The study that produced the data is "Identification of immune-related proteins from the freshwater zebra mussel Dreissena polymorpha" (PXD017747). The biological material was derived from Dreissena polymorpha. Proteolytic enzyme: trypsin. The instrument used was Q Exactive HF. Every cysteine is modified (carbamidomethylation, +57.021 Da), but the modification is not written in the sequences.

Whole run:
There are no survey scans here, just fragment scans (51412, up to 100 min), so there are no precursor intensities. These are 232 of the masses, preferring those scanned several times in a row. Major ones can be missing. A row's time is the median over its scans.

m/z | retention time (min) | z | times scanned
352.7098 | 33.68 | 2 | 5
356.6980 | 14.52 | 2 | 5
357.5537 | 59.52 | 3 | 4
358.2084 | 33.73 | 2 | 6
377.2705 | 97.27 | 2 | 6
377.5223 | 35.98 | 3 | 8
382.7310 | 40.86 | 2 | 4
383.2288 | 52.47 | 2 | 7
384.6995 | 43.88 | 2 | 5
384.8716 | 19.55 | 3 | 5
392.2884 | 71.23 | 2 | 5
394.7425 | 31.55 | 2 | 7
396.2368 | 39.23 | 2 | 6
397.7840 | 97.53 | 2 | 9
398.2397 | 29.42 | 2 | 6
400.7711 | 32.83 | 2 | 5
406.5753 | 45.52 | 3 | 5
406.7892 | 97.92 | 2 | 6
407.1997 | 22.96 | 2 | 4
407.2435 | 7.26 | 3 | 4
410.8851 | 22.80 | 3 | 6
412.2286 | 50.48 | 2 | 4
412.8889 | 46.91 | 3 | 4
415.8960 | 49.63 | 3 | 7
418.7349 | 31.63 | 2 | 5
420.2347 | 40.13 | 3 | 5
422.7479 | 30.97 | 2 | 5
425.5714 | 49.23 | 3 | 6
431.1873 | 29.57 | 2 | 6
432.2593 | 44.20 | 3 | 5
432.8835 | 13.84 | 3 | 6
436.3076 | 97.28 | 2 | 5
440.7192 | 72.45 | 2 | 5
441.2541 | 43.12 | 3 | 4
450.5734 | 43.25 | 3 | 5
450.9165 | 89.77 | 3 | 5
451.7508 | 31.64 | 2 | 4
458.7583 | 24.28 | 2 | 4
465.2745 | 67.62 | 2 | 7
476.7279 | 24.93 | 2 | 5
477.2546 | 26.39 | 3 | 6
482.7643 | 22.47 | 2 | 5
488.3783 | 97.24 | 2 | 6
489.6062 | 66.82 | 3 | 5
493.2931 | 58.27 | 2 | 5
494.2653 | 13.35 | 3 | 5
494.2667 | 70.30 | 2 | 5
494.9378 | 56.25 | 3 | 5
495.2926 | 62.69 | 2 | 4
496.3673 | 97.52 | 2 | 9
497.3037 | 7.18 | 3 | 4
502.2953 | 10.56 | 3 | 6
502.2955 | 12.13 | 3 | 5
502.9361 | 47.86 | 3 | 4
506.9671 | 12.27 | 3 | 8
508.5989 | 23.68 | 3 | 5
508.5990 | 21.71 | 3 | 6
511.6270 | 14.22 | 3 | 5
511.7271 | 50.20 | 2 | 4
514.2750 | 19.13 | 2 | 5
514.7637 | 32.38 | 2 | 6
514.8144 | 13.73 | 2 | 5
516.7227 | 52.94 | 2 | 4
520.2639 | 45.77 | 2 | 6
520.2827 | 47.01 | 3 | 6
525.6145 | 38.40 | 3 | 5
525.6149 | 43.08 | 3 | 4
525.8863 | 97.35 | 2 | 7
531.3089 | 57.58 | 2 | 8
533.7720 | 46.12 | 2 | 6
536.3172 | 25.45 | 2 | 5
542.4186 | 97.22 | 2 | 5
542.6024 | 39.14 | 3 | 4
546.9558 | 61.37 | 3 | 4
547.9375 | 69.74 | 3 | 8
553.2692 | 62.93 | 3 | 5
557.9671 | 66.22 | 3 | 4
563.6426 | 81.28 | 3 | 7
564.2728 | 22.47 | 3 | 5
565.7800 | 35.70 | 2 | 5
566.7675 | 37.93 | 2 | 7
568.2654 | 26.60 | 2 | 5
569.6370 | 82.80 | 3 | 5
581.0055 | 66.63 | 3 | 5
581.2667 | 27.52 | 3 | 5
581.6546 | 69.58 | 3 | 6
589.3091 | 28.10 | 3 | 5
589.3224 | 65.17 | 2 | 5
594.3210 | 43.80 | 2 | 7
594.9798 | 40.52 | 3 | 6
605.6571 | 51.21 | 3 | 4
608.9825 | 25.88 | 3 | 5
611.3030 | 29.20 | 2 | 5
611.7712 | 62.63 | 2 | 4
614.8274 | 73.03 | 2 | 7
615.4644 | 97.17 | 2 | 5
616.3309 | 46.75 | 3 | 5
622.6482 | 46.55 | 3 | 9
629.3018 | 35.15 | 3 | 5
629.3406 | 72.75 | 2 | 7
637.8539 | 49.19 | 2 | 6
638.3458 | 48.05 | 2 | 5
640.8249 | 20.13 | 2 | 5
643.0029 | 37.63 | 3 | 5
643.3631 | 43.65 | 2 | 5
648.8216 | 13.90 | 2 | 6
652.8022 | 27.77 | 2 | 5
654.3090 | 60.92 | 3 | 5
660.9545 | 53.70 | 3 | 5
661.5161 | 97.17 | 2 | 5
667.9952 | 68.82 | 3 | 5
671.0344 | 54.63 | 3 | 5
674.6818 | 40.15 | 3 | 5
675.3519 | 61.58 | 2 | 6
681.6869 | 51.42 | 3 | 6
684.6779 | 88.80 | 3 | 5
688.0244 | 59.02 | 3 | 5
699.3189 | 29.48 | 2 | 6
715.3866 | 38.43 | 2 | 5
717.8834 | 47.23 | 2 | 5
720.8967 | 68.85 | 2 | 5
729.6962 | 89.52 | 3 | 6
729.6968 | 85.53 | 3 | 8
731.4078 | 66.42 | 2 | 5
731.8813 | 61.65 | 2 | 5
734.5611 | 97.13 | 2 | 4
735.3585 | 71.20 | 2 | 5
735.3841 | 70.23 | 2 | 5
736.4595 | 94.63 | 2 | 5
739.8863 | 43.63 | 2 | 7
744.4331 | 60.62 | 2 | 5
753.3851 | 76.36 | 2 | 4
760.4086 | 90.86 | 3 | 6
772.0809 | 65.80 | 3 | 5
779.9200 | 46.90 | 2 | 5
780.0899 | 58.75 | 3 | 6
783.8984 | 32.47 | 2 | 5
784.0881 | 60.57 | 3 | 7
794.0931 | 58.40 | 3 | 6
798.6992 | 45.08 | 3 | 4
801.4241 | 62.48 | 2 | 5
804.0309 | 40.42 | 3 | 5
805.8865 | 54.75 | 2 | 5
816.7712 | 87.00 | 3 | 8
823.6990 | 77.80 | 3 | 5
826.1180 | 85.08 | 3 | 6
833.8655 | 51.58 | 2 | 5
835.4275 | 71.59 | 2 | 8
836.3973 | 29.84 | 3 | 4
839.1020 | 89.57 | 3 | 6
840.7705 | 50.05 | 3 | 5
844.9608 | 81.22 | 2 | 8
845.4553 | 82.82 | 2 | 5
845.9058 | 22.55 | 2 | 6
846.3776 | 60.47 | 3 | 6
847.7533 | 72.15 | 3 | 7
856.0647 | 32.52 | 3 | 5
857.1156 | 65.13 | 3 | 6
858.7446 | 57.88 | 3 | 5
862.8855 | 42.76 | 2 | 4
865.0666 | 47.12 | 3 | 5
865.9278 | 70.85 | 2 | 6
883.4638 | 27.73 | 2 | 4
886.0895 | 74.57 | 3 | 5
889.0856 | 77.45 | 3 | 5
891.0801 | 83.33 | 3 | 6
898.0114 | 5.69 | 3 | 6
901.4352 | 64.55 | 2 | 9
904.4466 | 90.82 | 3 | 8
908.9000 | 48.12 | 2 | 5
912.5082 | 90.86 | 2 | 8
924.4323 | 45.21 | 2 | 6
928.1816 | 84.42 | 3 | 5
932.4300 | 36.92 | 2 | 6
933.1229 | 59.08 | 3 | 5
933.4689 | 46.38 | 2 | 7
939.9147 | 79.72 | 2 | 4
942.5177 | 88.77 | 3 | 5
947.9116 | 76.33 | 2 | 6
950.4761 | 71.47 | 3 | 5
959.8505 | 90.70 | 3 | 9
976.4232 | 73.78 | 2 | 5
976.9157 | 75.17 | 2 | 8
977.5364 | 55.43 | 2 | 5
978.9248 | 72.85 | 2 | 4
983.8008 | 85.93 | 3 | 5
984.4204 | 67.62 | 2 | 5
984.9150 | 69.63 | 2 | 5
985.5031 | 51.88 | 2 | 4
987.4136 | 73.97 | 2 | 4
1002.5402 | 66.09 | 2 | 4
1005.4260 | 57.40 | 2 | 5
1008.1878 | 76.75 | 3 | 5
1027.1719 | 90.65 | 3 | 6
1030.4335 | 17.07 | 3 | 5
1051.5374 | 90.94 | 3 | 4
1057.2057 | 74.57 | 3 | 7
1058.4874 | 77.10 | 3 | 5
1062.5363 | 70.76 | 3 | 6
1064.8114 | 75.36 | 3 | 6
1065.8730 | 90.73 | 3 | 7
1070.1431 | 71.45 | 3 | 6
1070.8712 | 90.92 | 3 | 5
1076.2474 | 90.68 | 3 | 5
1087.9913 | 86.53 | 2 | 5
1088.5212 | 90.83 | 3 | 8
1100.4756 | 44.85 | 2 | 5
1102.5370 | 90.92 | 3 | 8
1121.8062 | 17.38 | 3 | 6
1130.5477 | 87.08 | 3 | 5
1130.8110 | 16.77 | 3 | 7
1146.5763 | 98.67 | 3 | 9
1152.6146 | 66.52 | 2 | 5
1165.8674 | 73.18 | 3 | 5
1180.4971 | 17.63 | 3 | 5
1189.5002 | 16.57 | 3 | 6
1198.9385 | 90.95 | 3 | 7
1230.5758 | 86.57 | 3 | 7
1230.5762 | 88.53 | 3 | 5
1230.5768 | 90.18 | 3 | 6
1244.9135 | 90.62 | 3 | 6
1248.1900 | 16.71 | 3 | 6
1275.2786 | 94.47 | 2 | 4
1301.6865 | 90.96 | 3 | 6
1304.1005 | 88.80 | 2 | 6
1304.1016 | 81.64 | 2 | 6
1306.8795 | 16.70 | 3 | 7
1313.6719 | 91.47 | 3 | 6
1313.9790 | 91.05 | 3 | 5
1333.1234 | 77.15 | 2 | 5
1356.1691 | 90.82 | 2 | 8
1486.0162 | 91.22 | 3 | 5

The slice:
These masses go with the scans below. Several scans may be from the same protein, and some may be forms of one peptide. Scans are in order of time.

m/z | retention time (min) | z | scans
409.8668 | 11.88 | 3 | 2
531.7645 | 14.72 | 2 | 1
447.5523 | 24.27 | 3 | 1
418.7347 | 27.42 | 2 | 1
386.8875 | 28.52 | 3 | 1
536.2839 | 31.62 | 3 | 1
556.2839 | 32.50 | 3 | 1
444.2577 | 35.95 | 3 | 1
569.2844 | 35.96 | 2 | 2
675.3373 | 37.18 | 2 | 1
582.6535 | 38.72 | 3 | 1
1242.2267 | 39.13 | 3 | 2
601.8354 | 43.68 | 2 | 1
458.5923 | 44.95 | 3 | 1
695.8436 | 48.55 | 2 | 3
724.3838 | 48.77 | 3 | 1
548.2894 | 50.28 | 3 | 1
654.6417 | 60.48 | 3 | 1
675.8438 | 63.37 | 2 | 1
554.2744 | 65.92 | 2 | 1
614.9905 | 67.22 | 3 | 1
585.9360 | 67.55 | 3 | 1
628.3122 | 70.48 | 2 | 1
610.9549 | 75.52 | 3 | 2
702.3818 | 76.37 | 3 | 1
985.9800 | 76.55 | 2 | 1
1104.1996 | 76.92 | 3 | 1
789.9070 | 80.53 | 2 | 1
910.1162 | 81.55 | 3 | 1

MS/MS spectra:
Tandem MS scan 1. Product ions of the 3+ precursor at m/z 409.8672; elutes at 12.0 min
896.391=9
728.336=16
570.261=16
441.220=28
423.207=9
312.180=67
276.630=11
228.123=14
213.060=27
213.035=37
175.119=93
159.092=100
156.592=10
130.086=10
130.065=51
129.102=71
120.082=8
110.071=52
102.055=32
Labelled peaks: 175.119 -> y1 +R, 312.180 -> y2 +H, 156.592 -> y2^2+, 441.220 -> y3 +E, 570.261 -> y4 +E, 728.336 -> y6 +GT, 423.207 -> y3-18, 276.630 -> y4-18^2+, 896.391 -> y7-18, 102.055 -> Imm-E, 110.071 -> Imm-H, 159.092 -> Imm-W
Ranking: {"KGGAWGTEEHR": "99%"}
Protein: Galectin (DPMN_087445, A0A9D4KU84)

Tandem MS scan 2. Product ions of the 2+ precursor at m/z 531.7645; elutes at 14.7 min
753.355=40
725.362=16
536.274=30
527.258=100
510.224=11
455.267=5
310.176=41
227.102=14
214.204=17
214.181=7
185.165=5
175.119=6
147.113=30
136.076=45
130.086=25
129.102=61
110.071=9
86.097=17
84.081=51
Labelled peaks: 147.113 -> y1 +K, 310.176 -> y2 +Y, 536.274 -> y4 +PE, 527.258 -> b5, 753.355 -> b7 +PE, 129.102 -> y1-18, 130.086 -> y1-17, 510.224 -> b5-17, 725.362 -> a7, 227.102 -> int(PE), 84.081 -> Imm-K-17, 136.076 -> Imm-Y
Ranking: {"RGPTDPEYK": "80%"}
Protein: Mannosylglycerate hydrolase MGH1-like glycoside hydrolase domain-containing protein (DPMN_008827, A0A9D4MVV2), if the peptide is right

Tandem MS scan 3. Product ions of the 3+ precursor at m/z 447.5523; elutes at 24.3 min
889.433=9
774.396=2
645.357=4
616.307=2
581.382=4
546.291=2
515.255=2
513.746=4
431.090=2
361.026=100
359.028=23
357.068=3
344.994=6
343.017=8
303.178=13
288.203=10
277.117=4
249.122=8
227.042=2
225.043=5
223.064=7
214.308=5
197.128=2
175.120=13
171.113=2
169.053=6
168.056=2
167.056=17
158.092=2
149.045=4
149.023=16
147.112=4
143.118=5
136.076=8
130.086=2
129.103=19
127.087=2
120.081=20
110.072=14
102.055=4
Labelled peaks: 175.120 -> y1 +R, 288.203 -> y2 +I, 546.291 -> y4 +EE, 645.357 -> y5 +V, 774.396 -> y6 +E, 889.433 -> y7 +D, 513.746 -> y8^2+ +H, 171.113 -> b2 +VA, 158.092 -> y1-17, 143.118 -> a2, 102.055 -> Imm-E, 110.072 -> Imm-H
Ranking: {"VAGSHDEVEEIR": "99%"}
Protein: Beta-chimaerin (DPMN_001823, A0A9D4MK32)

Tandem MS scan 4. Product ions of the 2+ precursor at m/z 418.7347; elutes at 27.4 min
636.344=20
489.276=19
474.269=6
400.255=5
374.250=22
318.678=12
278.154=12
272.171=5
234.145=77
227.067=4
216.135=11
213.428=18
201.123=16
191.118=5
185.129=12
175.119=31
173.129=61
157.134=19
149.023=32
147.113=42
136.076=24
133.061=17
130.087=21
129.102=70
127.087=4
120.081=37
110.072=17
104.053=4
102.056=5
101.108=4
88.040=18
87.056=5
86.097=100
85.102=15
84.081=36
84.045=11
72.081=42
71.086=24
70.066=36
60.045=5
Labelled peaks: 175.119 -> y1 +R, 374.250 -> y3 +KA, 489.276 -> y4 +D, 636.344 -> y5 +F, 318.678 -> y5^2+, 201.123 -> b2 +SL, 60.045 -> a1, 173.129 -> a2, 84.081 -> Imm-K-17, 86.097 -> Imm-L/I, 88.040 -> Imm-D, 101.108 -> Imm-K, 120.081 -> Imm-F
Ranking: {"SLFDKAR": "55%"}
Protein: Rho guanine nucleotide exchange factor (DPMN_078414, A0A9D3YSF7), if the peptide is right

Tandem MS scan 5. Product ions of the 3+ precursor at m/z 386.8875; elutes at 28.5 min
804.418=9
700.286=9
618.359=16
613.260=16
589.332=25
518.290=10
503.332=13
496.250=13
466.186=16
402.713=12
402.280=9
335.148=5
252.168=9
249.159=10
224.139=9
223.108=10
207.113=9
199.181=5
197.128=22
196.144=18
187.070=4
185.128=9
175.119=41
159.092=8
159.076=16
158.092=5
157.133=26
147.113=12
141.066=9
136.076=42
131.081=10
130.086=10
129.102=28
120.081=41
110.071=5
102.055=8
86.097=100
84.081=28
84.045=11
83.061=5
Labelled peaks: 147.113 -> y1 +K, 402.280 -> y3 +VR, 503.332 -> y4 +T, 252.168 -> y4^2+, 618.359 -> y5 +D, 804.418 -> y7 +GE, 402.713 -> y7^2+, 129.102 -> y1-18, 130.086 -> y1-17, 224.139 -> b2-18, 84.045 -> Imm-E-18, 84.081 -> Imm-K-17, 86.097 -> Imm-L/I, 102.055 -> Imm-E
Ranking: {"QLLGEDTVRK": "99%"}
Protein: Rho guanine nucleotide exchange factor (DPMN_078414, A0A9D3YSF7)

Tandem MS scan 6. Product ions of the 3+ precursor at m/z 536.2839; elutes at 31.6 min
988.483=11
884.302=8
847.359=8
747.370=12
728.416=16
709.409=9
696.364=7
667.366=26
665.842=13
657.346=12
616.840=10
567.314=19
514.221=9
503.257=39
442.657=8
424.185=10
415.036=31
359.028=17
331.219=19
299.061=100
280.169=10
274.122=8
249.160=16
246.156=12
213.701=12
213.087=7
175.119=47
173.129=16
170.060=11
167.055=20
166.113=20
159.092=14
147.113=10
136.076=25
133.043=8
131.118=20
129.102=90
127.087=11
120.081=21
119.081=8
Labelled peaks: 175.119 -> y1 +R, 331.219 -> y2 +R, 166.113 -> y2^2+, 280.169 -> y4^2+ +ID, 503.257 -> y8^2+, 567.314 -> y9^2+ +K, 616.840 -> y10^2+ +V, 667.366 -> y11^2+ +T, 747.370 -> y12^2+ +C, 274.122 -> b2 +LC, 988.483 -> y8-17, 133.043 -> Imm-C(cam), 136.076 -> Imm-Y
Ranking: {"LCTVKPAYDIDRR": "99%"}
Protein: Uncharacterized protein (DPMN_130619, A0A9D4K1F3)

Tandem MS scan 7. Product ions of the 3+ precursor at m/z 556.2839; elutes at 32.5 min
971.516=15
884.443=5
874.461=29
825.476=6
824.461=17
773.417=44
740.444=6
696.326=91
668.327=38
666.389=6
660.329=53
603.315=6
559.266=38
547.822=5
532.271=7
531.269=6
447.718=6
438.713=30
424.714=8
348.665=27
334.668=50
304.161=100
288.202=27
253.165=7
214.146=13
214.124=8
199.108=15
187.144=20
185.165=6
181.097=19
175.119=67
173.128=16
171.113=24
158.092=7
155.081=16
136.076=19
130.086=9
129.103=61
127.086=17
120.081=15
Labelled peaks: 175.119 -> y1 +R, 304.161 -> y2 +E, 532.271 -> y4 +LD, 603.315 -> y5 +A, 660.329 -> y6 +G, 773.417 -> y7 +L, 874.461 -> y8 +T, 971.516 -> y9 +P, 559.266 -> b4, 696.326 -> b5 +H, 348.665 -> b5^2+, 447.718 -> b7^2+ +PT, 158.092 -> y1-17, 253.165 -> b2-17, 127.086 -> b2-17^2+, 438.713 -> b7-18^2+, 531.269 -> a4, 668.327 -> a5, 171.113 -> int(LG), 181.097 -> int(PT-18), 199.108 -> int(PT)
Ranking: {"IRCEHPTLGALDER": "99%"}
Protein: Mannosylglycerate hydrolase MGH1-like glycoside hydrolase domain-containing protein (DPMN_008827, A0A9D4MVV2)

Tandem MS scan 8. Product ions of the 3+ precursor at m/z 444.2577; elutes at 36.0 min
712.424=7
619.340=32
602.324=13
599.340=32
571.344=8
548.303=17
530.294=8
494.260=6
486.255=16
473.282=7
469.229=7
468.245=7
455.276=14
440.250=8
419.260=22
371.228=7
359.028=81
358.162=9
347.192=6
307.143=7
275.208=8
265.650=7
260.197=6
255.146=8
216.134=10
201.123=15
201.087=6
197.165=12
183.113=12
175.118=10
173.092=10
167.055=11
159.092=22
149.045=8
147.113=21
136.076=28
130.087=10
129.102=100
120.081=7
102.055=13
Labelled peaks: 147.113 -> y1 +K, 275.208 -> y2 +K, 419.260 -> y4 +GS, 548.303 -> y5 +E, 619.340 -> y6 +A, 371.228 -> b3 +KLE, 486.255 -> b4 +D, 599.340 -> b5 +L, 712.424 -> b6 +I, 129.102 -> y1-18, 130.087 -> y1-17, 530.294 -> y5-18, 265.650 -> y5-18^2+, 468.245 -> b4-18, 469.229 -> b4-17, 571.344 -> a5, 358.162 -> int(LED), 102.055 -> Imm-E
Ranking: {"KLEDLIAEGSKK": "99%"}
Protein: Large ribosomal subunit protein P2 (DPMN_033989, A0A9D4M6P6)

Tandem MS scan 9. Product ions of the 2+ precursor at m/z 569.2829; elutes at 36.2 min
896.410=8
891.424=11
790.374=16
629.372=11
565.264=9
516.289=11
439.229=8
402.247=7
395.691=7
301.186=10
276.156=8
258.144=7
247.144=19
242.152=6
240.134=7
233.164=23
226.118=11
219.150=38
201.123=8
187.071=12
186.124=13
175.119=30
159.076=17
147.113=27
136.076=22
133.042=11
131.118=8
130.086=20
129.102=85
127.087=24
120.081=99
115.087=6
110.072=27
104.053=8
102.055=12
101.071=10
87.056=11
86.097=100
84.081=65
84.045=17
Labelled peaks: 147.113 -> y1 +K, 276.156 -> y2 +E, 565.264 -> y5 +GTM, 790.374 -> y7 +PQ, 395.691 -> y7^2+, 891.424 -> y8 +T, 247.144 -> b2 +FV, 129.102 -> y1-18, 130.086 -> y1-17, 258.144 -> y2-18, 219.150 -> a2, 84.045 -> Imm-E-18, 84.081 -> Imm-K-17, 101.071 -> Imm-Q, 102.055 -> Imm-E, 104.053 -> Imm-M, 120.081 -> Imm-F
Ranking: {"FVTPQGTMEK": "99%"}
Protein: Alkylglycerone-phosphate synthase (DPMN_078124, A0A9D4BQ83)

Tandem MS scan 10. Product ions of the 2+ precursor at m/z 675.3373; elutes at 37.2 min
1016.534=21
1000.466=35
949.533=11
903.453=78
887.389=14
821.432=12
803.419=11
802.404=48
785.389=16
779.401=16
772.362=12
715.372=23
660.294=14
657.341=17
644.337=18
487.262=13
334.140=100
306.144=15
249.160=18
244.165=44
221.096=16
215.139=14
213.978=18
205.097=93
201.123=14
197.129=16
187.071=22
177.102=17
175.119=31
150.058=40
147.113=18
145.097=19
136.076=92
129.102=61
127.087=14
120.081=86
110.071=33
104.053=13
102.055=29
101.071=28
Labelled peaks: 147.113 -> y1 +K, 244.165 -> y2 +P, 644.337 -> y6, 715.372 -> y7 +A, 802.404 -> y8 +S, 903.453 -> y9 +T, 1016.534 -> y10 +I, 205.097 -> b2 +FG, 334.140 -> b3 +E, 129.102 -> y1-18, 177.102 -> a2, 306.144 -> a3, 187.071 -> int(GE), 197.129 -> int(IT-18), 215.139 -> int(IT), 102.055 -> Imm-E, 120.081 -> Imm-F
Ranking: {"FGEITSATNNAPK": "99%"}
Protein: SAP domain-containing protein (DPMN_149541, A0A9D4J527)

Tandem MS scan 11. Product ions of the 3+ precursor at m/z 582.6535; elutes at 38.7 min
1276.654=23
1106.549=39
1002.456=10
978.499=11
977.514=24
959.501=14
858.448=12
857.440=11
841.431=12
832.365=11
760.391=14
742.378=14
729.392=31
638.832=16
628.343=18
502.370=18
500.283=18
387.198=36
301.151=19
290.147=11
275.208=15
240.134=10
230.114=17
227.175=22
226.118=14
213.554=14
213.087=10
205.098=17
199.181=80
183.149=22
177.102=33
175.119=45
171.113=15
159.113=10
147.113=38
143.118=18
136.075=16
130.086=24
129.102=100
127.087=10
Labelled peaks: 147.113 -> y1 +K, 275.208 -> y2 +K, 502.370 -> y4 +KV, 977.514 -> y8, 1106.549 -> y9 +E, 1276.654 -> y11 +GI, 638.832 -> y11^2+, 760.391 -> y14^2+ +GSV, 227.175 -> b2 +IL, 129.102 -> y1-18, 130.086 -> y1-17, 959.501 -> y8-18, 199.181 -> a2, 301.151 -> int(GSVG)
Ranking: {"ILGSVGIECEADKVKK": "90%"}
Protein: Large ribosomal subunit protein P2 (DPMN_033989, A0A9D4M6P6)

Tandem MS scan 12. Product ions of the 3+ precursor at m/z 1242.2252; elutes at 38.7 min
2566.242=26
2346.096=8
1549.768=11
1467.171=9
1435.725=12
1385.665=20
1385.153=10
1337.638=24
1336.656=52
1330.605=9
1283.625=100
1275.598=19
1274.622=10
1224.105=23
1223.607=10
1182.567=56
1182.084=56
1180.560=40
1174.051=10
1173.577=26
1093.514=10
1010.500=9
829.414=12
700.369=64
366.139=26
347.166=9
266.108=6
Labelled peaks: no assignments
Ranking: no reliable match

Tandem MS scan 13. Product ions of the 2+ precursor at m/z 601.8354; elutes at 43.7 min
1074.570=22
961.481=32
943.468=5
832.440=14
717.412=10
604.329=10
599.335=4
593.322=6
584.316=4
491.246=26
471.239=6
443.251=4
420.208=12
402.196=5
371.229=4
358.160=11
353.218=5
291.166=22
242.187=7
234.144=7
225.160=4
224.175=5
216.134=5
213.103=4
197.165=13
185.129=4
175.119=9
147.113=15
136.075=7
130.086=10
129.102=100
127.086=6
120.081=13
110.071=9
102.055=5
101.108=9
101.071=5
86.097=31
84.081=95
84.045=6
Compared with scan 8, this peptide measures about 128.10 Da lighter. Shared peaks include that scan's b3, b5 and y1. Shifted by that mass: scan 8's y4 to 291.166 (y3 here), y5 to 420.208 (y4 here), y6 to 491.246 (y5 here).
Labelled peaks: 147.113 -> y1 +K, 234.144 -> y2 +S, 291.166 -> y3 +G, 420.208 -> y4 +E, 491.246 -> y5 +A, 604.329 -> y6 +I, 717.412 -> y7 +L, 832.440 -> y8 +D, 961.481 -> y9 +E, 1074.570 -> y10 +L, 242.187 -> b2 +KL, 371.229 -> b3 +E, 599.335 -> b5 +DL, 129.102 -> y1-18, 130.086 -> y1-17, 216.134 -> y2-18, 402.196 -> y4-18, 943.468 -> y9-18, 224.175 -> b2-18, 225.160 -> b2-17, 353.218 -> b3-18, 101.108 -> a1, 593.322 -> precursor-17^2+, 185.129 -> int(IA), 358.160 -> int(LED), 84.045 -> Imm-E-18, 84.081 -> Imm-K-17, 86.097 -> Imm-L/I, 102.055 -> Imm-E
Ranking: {"KLEDLIAEGSK": "99%"}
Protein: Large ribosomal subunit protein P2 (DPMN_033989, A0A9D4M6P6)

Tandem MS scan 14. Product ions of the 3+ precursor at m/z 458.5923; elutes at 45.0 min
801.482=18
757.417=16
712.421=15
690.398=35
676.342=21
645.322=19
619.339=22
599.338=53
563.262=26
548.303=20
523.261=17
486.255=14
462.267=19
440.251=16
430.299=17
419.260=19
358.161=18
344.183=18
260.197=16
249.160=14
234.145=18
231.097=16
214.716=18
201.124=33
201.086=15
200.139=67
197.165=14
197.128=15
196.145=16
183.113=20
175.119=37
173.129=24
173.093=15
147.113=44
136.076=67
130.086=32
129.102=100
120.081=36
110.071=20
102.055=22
Labelled peaks: no assignments
Ranking: no confident match

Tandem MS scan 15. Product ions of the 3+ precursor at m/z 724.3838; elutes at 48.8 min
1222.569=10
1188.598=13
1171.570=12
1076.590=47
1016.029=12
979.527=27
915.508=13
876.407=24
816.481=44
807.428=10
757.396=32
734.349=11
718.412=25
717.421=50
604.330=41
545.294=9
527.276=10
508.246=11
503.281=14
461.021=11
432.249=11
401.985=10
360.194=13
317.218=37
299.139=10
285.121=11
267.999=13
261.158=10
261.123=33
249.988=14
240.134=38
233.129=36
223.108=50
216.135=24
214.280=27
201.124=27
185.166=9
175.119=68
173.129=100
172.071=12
Labelled peaks: 317.218 -> y3 +GIK, 432.249 -> y4 +D, 503.281 -> y5 +A, 604.330 -> y6 +T, 717.421 -> y7 +L, 816.481 -> y8 +V, 1076.590 -> y10 +PY, 201.124 -> b2 +SL, 545.294 -> b5 +SKE, 1188.598 -> y11-17, 527.276 -> b5-18, 173.129 -> a2, 216.135 -> int(SK), 233.129 -> int(PY-28), 261.123 -> int(PY), 360.194 -> int(PYV)
Ranking: {"SLSKEYEKEPYVLTADGIK selected as M+1": "99%"}
Protein: Mannosylglycerate hydrolase MGH1-like glycoside hydrolase domain-containing protein (DPMN_008827, A0A9D4MVV2)

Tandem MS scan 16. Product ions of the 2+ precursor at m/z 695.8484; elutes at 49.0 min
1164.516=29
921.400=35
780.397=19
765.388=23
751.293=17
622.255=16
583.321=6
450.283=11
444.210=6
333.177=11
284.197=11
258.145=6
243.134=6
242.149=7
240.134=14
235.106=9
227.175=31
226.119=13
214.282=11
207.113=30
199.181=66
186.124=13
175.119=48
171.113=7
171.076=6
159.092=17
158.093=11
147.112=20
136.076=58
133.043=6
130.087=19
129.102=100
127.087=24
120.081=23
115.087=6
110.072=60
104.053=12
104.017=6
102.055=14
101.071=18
Against scan 11, the neutral mass is about 355.26 Da lighter. Shared peaks include that scan's b2 and y1. Moved by the same mass: that scan's y8 to 622.255 (y5 here), y9 to 751.293 (y6 here), y11 to 921.400 (y8 here).
Labelled peaks: 147.112 -> y1 +K, 333.177 -> y3 +AD, 622.255 -> y5 +CE, 751.293 -> y6 +E, 921.400 -> y8 +GI, 1164.516 -> y11 +GSV, 227.175 -> b2 +IL, 284.197 -> b3 +G, 129.102 -> y1-18, 130.087 -> y1-17, 444.210 -> y4-18, 199.181 -> a2, 240.134 -> int(LGS-18), 258.145 -> int(LGS), 102.055 -> Imm-E, 133.043 -> Imm-C(cam)
Ranking: {"ILGSVGIECEADK": "99%"}
Protein: Large ribosomal subunit protein P2 (DPMN_033989, A0A9D4M6P6)

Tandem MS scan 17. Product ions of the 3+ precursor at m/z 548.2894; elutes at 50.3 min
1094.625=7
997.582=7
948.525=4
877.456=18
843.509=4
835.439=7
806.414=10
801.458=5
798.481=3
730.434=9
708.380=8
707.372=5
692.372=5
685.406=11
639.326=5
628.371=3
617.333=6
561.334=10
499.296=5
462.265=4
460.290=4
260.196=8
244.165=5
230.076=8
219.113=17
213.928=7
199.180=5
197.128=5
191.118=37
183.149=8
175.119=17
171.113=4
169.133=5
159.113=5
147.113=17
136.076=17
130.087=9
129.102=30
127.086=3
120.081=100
Labelled peaks: 147.113 -> y1 +K, 260.196 -> y2 +L, 801.458 -> y7, 997.582 -> y9 +PV, 499.296 -> y9^2+, 1094.625 -> y10 +P, 219.113 -> b2 +FA, 129.102 -> y1-18, 130.087 -> y1-17, 191.118 -> a2, 169.133 -> int(PV-28), 171.113 -> int(AV), 197.128 -> int(PV), 230.076 -> int(DN), 639.326 -> int(PVHAYA), 120.081 -> Imm-F, 136.076 -> Imm-Y
Ranking: {"FADNTPPVHAYAVLK": "80%"}
Protein: Mannosylglycerate hydrolase MGH1-like glycoside hydrolase domain-containing protein (DPMN_008827, A0A9D4MVV2), if the peptide is right

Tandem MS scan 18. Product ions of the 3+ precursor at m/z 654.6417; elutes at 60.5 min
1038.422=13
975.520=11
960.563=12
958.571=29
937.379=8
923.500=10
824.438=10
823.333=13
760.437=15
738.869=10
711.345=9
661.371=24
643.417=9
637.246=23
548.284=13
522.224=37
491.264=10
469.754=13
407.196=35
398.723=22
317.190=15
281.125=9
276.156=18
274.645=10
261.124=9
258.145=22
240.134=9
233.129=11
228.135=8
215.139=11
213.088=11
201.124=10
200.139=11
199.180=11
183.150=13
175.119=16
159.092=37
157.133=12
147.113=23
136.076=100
Labelled peaks: 147.113 -> y1 +K, 276.156 -> y2 +E, 407.196 -> y3 +M, 522.224 -> y4 +D, 637.246 -> y5 +D, 823.333 -> y6 +W, 261.124 -> b2 +YP, 923.500 -> b8, 258.145 -> y2-18, 233.129 -> a2, 215.139 -> int(IT), 136.076 -> Imm-Y, 159.092 -> Imm-W
Ranking: {"YPIEHGIITDWDDMEK": "90%"}
Protein: Actin (DPMN_090905, A0A9D4KZH5)

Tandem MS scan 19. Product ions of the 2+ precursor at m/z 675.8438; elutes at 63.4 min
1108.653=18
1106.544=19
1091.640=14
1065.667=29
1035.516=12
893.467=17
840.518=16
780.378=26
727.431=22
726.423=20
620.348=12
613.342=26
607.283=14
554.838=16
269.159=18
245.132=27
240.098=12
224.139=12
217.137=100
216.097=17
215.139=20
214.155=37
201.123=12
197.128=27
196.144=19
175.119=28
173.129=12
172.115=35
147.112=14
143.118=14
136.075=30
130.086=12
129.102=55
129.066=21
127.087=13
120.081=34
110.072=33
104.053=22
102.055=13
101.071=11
Labelled peaks: 147.112 -> y1 +K, 607.283 -> y5, 1035.516 -> y9, 1106.544 -> y10 +A, 245.132 -> b2 +MI, 129.102 -> y1-18, 130.086 -> y1-17, 217.137 -> a2, 101.071 -> Imm-Q, 104.053 -> Imm-M
Ranking: {"MIASLDLSQMNK": "90%"}
Protein: Alkylglycerone-phosphate synthase (DPMN_078124, A0A9D4BQ83)

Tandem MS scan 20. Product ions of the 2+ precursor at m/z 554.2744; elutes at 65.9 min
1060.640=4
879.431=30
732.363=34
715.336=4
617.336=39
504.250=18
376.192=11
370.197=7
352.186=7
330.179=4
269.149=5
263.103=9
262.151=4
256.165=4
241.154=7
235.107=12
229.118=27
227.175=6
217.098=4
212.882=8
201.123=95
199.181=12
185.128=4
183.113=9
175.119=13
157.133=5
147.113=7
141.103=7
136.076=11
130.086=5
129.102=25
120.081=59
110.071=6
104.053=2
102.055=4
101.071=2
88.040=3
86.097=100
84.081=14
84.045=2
Labelled peaks: 175.119 -> y1 +R, 262.151 -> y2 +S, 504.250 -> y4 +QN, 617.336 -> y5 +L, 879.431 -> y7 +FD, 229.118 -> b2 +DL, 715.336 -> b6-17, 88.040 -> a1, 201.123 -> a2, 235.107 -> int(FD-28), 263.103 -> int(FD), 84.045 -> Imm-Q-17, 86.097 -> Imm-L/I, 101.071 -> Imm-Q, 120.081 -> Imm-F
Ranking: {"DLFDLQNSR": "99%"}
Protein: Uncharacterized protein (DPMN_088750, A0A9D4QWS8)

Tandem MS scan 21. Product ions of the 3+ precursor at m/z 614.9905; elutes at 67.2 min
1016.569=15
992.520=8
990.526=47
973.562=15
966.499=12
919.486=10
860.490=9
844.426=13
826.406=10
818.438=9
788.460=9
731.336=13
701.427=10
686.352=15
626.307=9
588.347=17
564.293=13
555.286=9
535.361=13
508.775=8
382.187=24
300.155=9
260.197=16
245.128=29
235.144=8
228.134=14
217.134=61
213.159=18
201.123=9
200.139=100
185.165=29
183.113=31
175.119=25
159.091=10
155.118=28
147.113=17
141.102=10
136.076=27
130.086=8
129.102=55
Labelled peaks: 147.113 -> y1 +K, 260.197 -> y2 +I, 535.361 -> y4 +FK, 990.526 -> y8, 564.293 -> y9^2+ +H, 686.352 -> y11^2+ +PF, 228.134 -> b2 +NL, 129.102 -> y1-18, 130.086 -> y1-17, 555.286 -> y9-18^2+, 200.139 -> a2, 382.187 -> int(PFH), 626.307 -> int(PFPFH), 731.336 -> int(PDQDFK)
Ranking: {"NLPFPFHPDQDFKIK": "99%"}
Protein: Galectin (DPMN_087445, A0A9D4KU84)

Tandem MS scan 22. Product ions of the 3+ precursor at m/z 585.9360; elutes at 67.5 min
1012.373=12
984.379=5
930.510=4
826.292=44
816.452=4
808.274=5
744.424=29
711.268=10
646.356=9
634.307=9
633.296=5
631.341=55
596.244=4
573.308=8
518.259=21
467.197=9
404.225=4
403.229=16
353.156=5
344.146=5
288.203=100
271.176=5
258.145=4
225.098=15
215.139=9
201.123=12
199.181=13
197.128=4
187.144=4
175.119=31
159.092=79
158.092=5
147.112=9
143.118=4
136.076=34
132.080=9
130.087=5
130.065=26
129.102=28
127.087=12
Labelled peaks: 175.119 -> y1 +R, 288.203 -> y2 +L, 403.229 -> y3 +D, 518.259 -> y4 +D, 631.341 -> y5 +I, 744.424 -> y6 +L, 930.510 -> y7 +W, 225.098 -> b2 +HS, 353.156 -> b4 +GA, 467.197 -> b5 +N, 596.244 -> b6 +E, 711.268 -> b7 +D, 826.292 -> b8 +D, 1012.373 -> b9 +W, 158.092 -> y1-17, 271.176 -> y2-17, 984.379 -> a9, 344.146 -> int(IDD), 159.092 -> Imm-W
Ranking: {"HSGANEDDWLIDDLR": "99%"}
Protein: Reelin (DPMN_131701, A0A9D4FR46)

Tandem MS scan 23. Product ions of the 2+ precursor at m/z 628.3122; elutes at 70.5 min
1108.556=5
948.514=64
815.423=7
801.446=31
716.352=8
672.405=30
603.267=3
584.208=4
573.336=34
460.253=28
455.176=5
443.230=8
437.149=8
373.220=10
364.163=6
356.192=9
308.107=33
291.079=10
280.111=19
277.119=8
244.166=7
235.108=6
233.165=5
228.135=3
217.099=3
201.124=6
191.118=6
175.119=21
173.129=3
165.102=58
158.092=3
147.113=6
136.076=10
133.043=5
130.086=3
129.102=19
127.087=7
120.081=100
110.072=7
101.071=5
Labelled peaks: 175.119 -> y1 +R, 373.220 -> y3 +PT, 460.253 -> y4 +S, 573.336 -> y5 +L, 672.405 -> y6 +V, 801.446 -> y7 +E, 948.514 -> y8 +F, 1108.556 -> y9 +C, 308.107 -> b2 +FC, 455.176 -> b3 +F, 158.092 -> y1-17, 356.192 -> y3-17, 443.230 -> y4-17, 280.111 -> a2, 173.129 -> int(LS-28), 201.124 -> int(LS), 277.119 -> int(FE), 437.149 -> int(CFE), 120.081 -> Imm-F, 133.043 -> Imm-C(cam)
Ranking: {"FCFEVLSPTR": "99%"}
Protein: Uncharacterized protein (DPMN_130619, A0A9D4K1F3)

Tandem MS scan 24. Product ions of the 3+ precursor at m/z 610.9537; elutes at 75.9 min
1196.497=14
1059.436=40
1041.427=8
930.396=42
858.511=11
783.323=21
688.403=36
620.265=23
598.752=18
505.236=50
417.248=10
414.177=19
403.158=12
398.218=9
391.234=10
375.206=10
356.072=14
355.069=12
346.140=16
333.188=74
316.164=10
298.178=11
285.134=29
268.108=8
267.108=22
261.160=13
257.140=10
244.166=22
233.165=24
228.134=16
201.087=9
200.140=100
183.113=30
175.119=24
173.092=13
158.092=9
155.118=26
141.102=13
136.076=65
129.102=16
Labelled peaks: 175.119 -> y1 +R, 333.188 -> y3 +TG, 505.236 -> y5 +GD, 620.265 -> y6 +D, 783.323 -> y7 +Y, 930.396 -> y8 +F, 1059.436 -> y9 +E, 1196.497 -> y10 +H, 598.752 -> y10^2+, 228.134 -> b2 +NL, 375.206 -> b3 +F, 158.092 -> y1-17, 316.164 -> y3-17, 1041.427 -> y9-18, 200.140 -> a2, 233.165 -> int(LF-28), 257.140 -> int(FH-28), 261.160 -> int(LF), 267.108 -> int(HE), 285.134 -> int(FH), 398.218 -> int(LFH), 414.177 -> int(FHE), 136.076 -> Imm-Y
Ranking: {"NLFLFHEFYDGDTGR": "99%"}
Protein: Mannosylglycerate hydrolase MGH1-like glycoside hydrolase domain-containing protein (DPMN_008827, A0A9D4MVV2)

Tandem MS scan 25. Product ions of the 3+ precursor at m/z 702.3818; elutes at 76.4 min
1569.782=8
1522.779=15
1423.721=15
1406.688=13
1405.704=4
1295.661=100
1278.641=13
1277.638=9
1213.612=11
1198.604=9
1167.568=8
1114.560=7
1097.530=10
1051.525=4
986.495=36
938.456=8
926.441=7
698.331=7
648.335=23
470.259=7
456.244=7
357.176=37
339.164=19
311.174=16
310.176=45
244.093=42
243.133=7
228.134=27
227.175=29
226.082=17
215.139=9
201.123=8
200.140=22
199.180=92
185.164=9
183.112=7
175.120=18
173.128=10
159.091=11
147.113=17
Labelled peaks: 147.113 -> y1 +K, 310.176 -> y2 +Y, 938.456 -> y7, 1198.604 -> y9 +FI, 1295.661 -> y10 +P, 648.335 -> y10^2+, 1423.721 -> y11 +Q, 1522.779 -> y12 +V, 227.175 -> b2 +LI, 470.259 -> b4 +EN, 1277.638 -> y10-18, 1278.641 -> y10-17, 1405.704 -> y11-18, 1406.688 -> y11-17, 199.180 -> a2, 200.140 -> int(NI-28), 215.139 -> int(IE-28), 226.082 -> int(EN-18), 228.134 -> int(NI), 243.133 -> int(IE), 244.093 -> int(EN), 339.164 -> int(IEN-18), 357.176 -> int(IEN), 456.244 -> int(ENIV)
Ranking: {"LIENIVQPFILRDEDYK": "99%"}
Protein: Phosphotransferase (DPMN_066707, A0A9D3YXX0)

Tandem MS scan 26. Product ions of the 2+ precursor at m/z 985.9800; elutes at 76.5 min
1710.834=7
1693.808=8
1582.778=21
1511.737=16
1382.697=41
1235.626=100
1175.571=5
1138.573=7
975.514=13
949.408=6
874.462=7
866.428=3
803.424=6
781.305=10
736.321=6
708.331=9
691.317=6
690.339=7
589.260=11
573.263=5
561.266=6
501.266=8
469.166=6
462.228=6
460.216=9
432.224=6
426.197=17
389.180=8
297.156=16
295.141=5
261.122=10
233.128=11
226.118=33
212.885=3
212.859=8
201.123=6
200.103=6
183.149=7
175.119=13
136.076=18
Labelled peaks: 175.119 -> y1 +R, 462.228 -> y4 +ESA, 690.339 -> y6 +VE, 803.424 -> y7 +L, 874.462 -> y8 +A, 975.514 -> y9 +T, 1138.573 -> y10 +Y, 1235.626 -> y11 +P, 1382.697 -> y12 +F, 1511.737 -> y13 +E, 1582.778 -> y14 +A, 1710.834 -> y15 +Q, 261.122 -> b2 +YP, 389.180 -> b3 +Q, 460.216 -> b4 +A, 589.260 -> b5 +E, 736.321 -> b6 +F, 573.263 -> y5-18, 1693.808 -> y15-17, 233.128 -> a2, 432.224 -> a4, 561.266 -> a5, 708.331 -> a6, 200.103 -> int(QA), 226.118 -> int(PQ), 297.156 -> int(PQA), 426.197 -> int(PQAE), 136.076 -> Imm-Y
Ranking: {"YPQAEFPYTALVEESAR": "99%"}
Protein: Mannosylglycerate hydrolase MGH1-like glycoside hydrolase domain-containing protein (DPMN_008827, A0A9D4MVV2)

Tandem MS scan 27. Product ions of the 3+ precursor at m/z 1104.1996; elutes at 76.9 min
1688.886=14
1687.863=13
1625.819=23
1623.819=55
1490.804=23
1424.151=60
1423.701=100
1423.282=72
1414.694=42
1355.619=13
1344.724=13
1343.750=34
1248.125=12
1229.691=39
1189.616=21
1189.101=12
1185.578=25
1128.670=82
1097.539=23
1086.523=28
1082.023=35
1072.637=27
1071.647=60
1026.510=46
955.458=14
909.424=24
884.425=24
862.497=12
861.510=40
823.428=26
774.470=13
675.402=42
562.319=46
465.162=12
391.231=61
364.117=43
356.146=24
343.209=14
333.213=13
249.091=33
Labelled peaks: no assignments
Ranking: none found

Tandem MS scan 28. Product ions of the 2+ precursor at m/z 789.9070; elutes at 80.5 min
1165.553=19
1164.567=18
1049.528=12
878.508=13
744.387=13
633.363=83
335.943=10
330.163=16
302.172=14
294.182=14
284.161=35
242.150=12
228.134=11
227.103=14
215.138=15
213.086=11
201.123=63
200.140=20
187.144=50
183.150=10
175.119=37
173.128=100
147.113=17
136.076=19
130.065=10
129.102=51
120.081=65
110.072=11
Labelled peaks: 147.113 -> y1 +K, 294.182 -> y2 +F, 633.363 -> y5 +PEL, 1049.528 -> y8 +TWE, 1164.567 -> y9 +D, 201.123 -> b2 +SI, 302.172 -> b3 +T, 129.102 -> y1-18, 284.161 -> b3-18, 173.128 -> a2, 187.144 -> int(IT-28), 215.138 -> int(IT), 227.103 -> int(EP), 120.081 -> Imm-F
Ranking: {"SITLDTWEPELFK": "99%"}
Protein: Uncharacterized protein (DPMN_130619, A0A9D4K1F3)

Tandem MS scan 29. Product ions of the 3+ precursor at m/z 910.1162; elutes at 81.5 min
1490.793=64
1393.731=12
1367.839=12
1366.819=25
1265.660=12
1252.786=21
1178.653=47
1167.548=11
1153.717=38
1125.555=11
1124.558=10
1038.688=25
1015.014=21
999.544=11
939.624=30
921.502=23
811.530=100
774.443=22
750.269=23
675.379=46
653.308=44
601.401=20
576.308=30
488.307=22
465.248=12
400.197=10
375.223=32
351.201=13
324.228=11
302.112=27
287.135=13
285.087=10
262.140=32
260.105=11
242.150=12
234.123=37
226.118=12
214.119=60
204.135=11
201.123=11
Labelled peaks: 262.140 -> y2 +DK, 375.223 -> y3 +L, 488.307 -> y4 +L, 811.530 -> y7 +PIL, 939.624 -> y8 +K, 1038.688 -> y9 +V, 1153.717 -> y10 +D, 1252.786 -> y11 +V, 1366.819 -> y12 +N, 214.119 -> b2 +NV, 400.197 -> b3 +W, 302.112 -> int(WD), 324.228 -> int(PIL)
Ranking: {"NVWDWGEDCEANVDVKPILLLDK": "99%"}
Protein: Mannosylglycerate hydrolase MGH1-like glycoside hydrolase domain-containing protein (DPMN_008827, A0A9D4MVV2)

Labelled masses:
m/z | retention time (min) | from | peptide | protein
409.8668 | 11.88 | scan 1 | KGGAWGTEEHR | Galectin (A0A9D4KU84)
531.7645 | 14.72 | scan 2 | RGPTDPEYK (uncertain) | Mannosylglycerate hydrolase MGH1-like glycoside hydrolase domain-containing protein (A0A9D4MVV2), if the peptide is right
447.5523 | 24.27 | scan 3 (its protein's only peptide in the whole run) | VAGSHDEVEEIR | Beta-chimaerin (A0A9D4MK32) (rests on one peptide)
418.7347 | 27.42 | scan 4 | SLFDKAR (uncertain) | Rho guanine nucleotide exchange factor (A0A9D3YSF7), if the peptide is right
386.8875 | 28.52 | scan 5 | QLLGEDTVRK | Rho guanine nucleotide exchange factor (A0A9D3YSF7)
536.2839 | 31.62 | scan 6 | LCTVKPAYDIDRR | Uncharacterized protein (A0A9D4K1F3)
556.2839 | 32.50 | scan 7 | IRCEHPTLGALDER | Mannosylglycerate hydrolase MGH1-like glycoside hydrolase domain-containing protein (A0A9D4MVV2)
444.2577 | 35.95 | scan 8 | KLEDLIAEGSKK | Large ribosomal subunit protein P2 (A0A9D4M6P6)
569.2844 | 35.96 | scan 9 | FVTPQGTMEK | Alkylglycerone-phosphate synthase (A0A9D4BQ83)
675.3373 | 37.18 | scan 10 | FGEITSATNNAPK | SAP domain-containing protein (A0A9D4J527)
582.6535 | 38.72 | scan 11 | ILGSVGIECEADKVKK | Large ribosomal subunit protein P2 (A0A9D4M6P6)
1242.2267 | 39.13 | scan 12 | no label | -
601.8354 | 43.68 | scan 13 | KLEDLIAEGSK | Large ribosomal subunit protein P2 (A0A9D4M6P6)
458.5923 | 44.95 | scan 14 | no label | -
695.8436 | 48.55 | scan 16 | ILGSVGIECEADK | Large ribosomal subunit protein P2 (A0A9D4M6P6)
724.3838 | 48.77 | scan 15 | SLSKEYEKEPYVLTADGIK selected as M+1 | Mannosylglycerate hydrolase MGH1-like glycoside hydrolase domain-containing protein (A0A9D4MVV2)
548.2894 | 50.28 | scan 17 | FADNTPPVHAYAVLK (uncertain) | Mannosylglycerate hydrolase MGH1-like glycoside hydrolase domain-containing protein (A0A9D4MVV2), if the peptide is right
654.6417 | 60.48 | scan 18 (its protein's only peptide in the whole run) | YPIEHGIITDWDDMEK | Actin (A0A9D4KZH5) (rests on one peptide)
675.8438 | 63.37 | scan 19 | MIASLDLSQMNK | Alkylglycerone-phosphate synthase (A0A9D4BQ83)
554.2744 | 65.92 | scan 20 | DLFDLQNSR | Uncharacterized protein (A0A9D4QWS8)
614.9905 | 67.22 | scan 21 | NLPFPFHPDQDFKIK | Galectin (A0A9D4KU84)
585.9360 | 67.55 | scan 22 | HSGANEDDWLIDDLR | Reelin (A0A9D4FR46)
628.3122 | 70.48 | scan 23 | FCFEVLSPTR | Uncharacterized protein (A0A9D4K1F3)
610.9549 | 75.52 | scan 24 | NLFLFHEFYDGDTGR | Mannosylglycerate hydrolase MGH1-like glycoside hydrolase domain-containing protein (A0A9D4MVV2)
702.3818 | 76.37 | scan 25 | LIENIVQPFILRDEDYK | Phosphotransferase (A0A9D3YXX0)
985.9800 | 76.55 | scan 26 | YPQAEFPYTALVEESAR | Mannosylglycerate hydrolase MGH1-like glycoside hydrolase domain-containing protein (A0A9D4MVV2)
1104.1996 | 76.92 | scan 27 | no label | -
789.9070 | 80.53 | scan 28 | SITLDTWEPELFK | Uncharacterized protein (A0A9D4K1F3)
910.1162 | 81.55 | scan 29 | NVWDWGEDCEANVDVKPILLLDK | Mannosylglycerate hydrolase MGH1-like glycoside hydrolase domain-containing protein (A0A9D4MVV2)

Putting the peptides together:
- Scans 1 and 21: 2 peptides of Galectin (DPMN_087445, A0A9D4KU84). These scans cover residues 75-100 of its 146 residues.
- Scans 6, 23 and 28: 3 peptides of Uncharacterized protein (DPMN_130619, A0A9D4K1F3). These scans cover residues 75-97 and 226-238 of its 582 residues.
- Scans 7, 15, 24, 26 and 29: 5 peptides of Mannosylglycerate hydrolase MGH1-like glycoside hydrolase domain-containing protein (DPMN_008827, A0A9D4MVV2). These scans cover residues 129-145, 207-229, 233-246, 769-787 and 890-904 of its 929 residues. Scans 2 and 17 may belong here too.
- Scans 8, 11, 13 and 16: 4 peptides of Large ribosomal subunit protein P2 (DPMN_033989, A0A9D4M6P6). These scans cover residues 26-41 and 50-61 of its 118 residues.
- Scans 9 and 19: 2 peptides of Alkylglycerone-phosphate synthase (DPMN_078124, A0A9D4BQ83). These scans cover residues 195-206 and 279-288 of its 619 residues.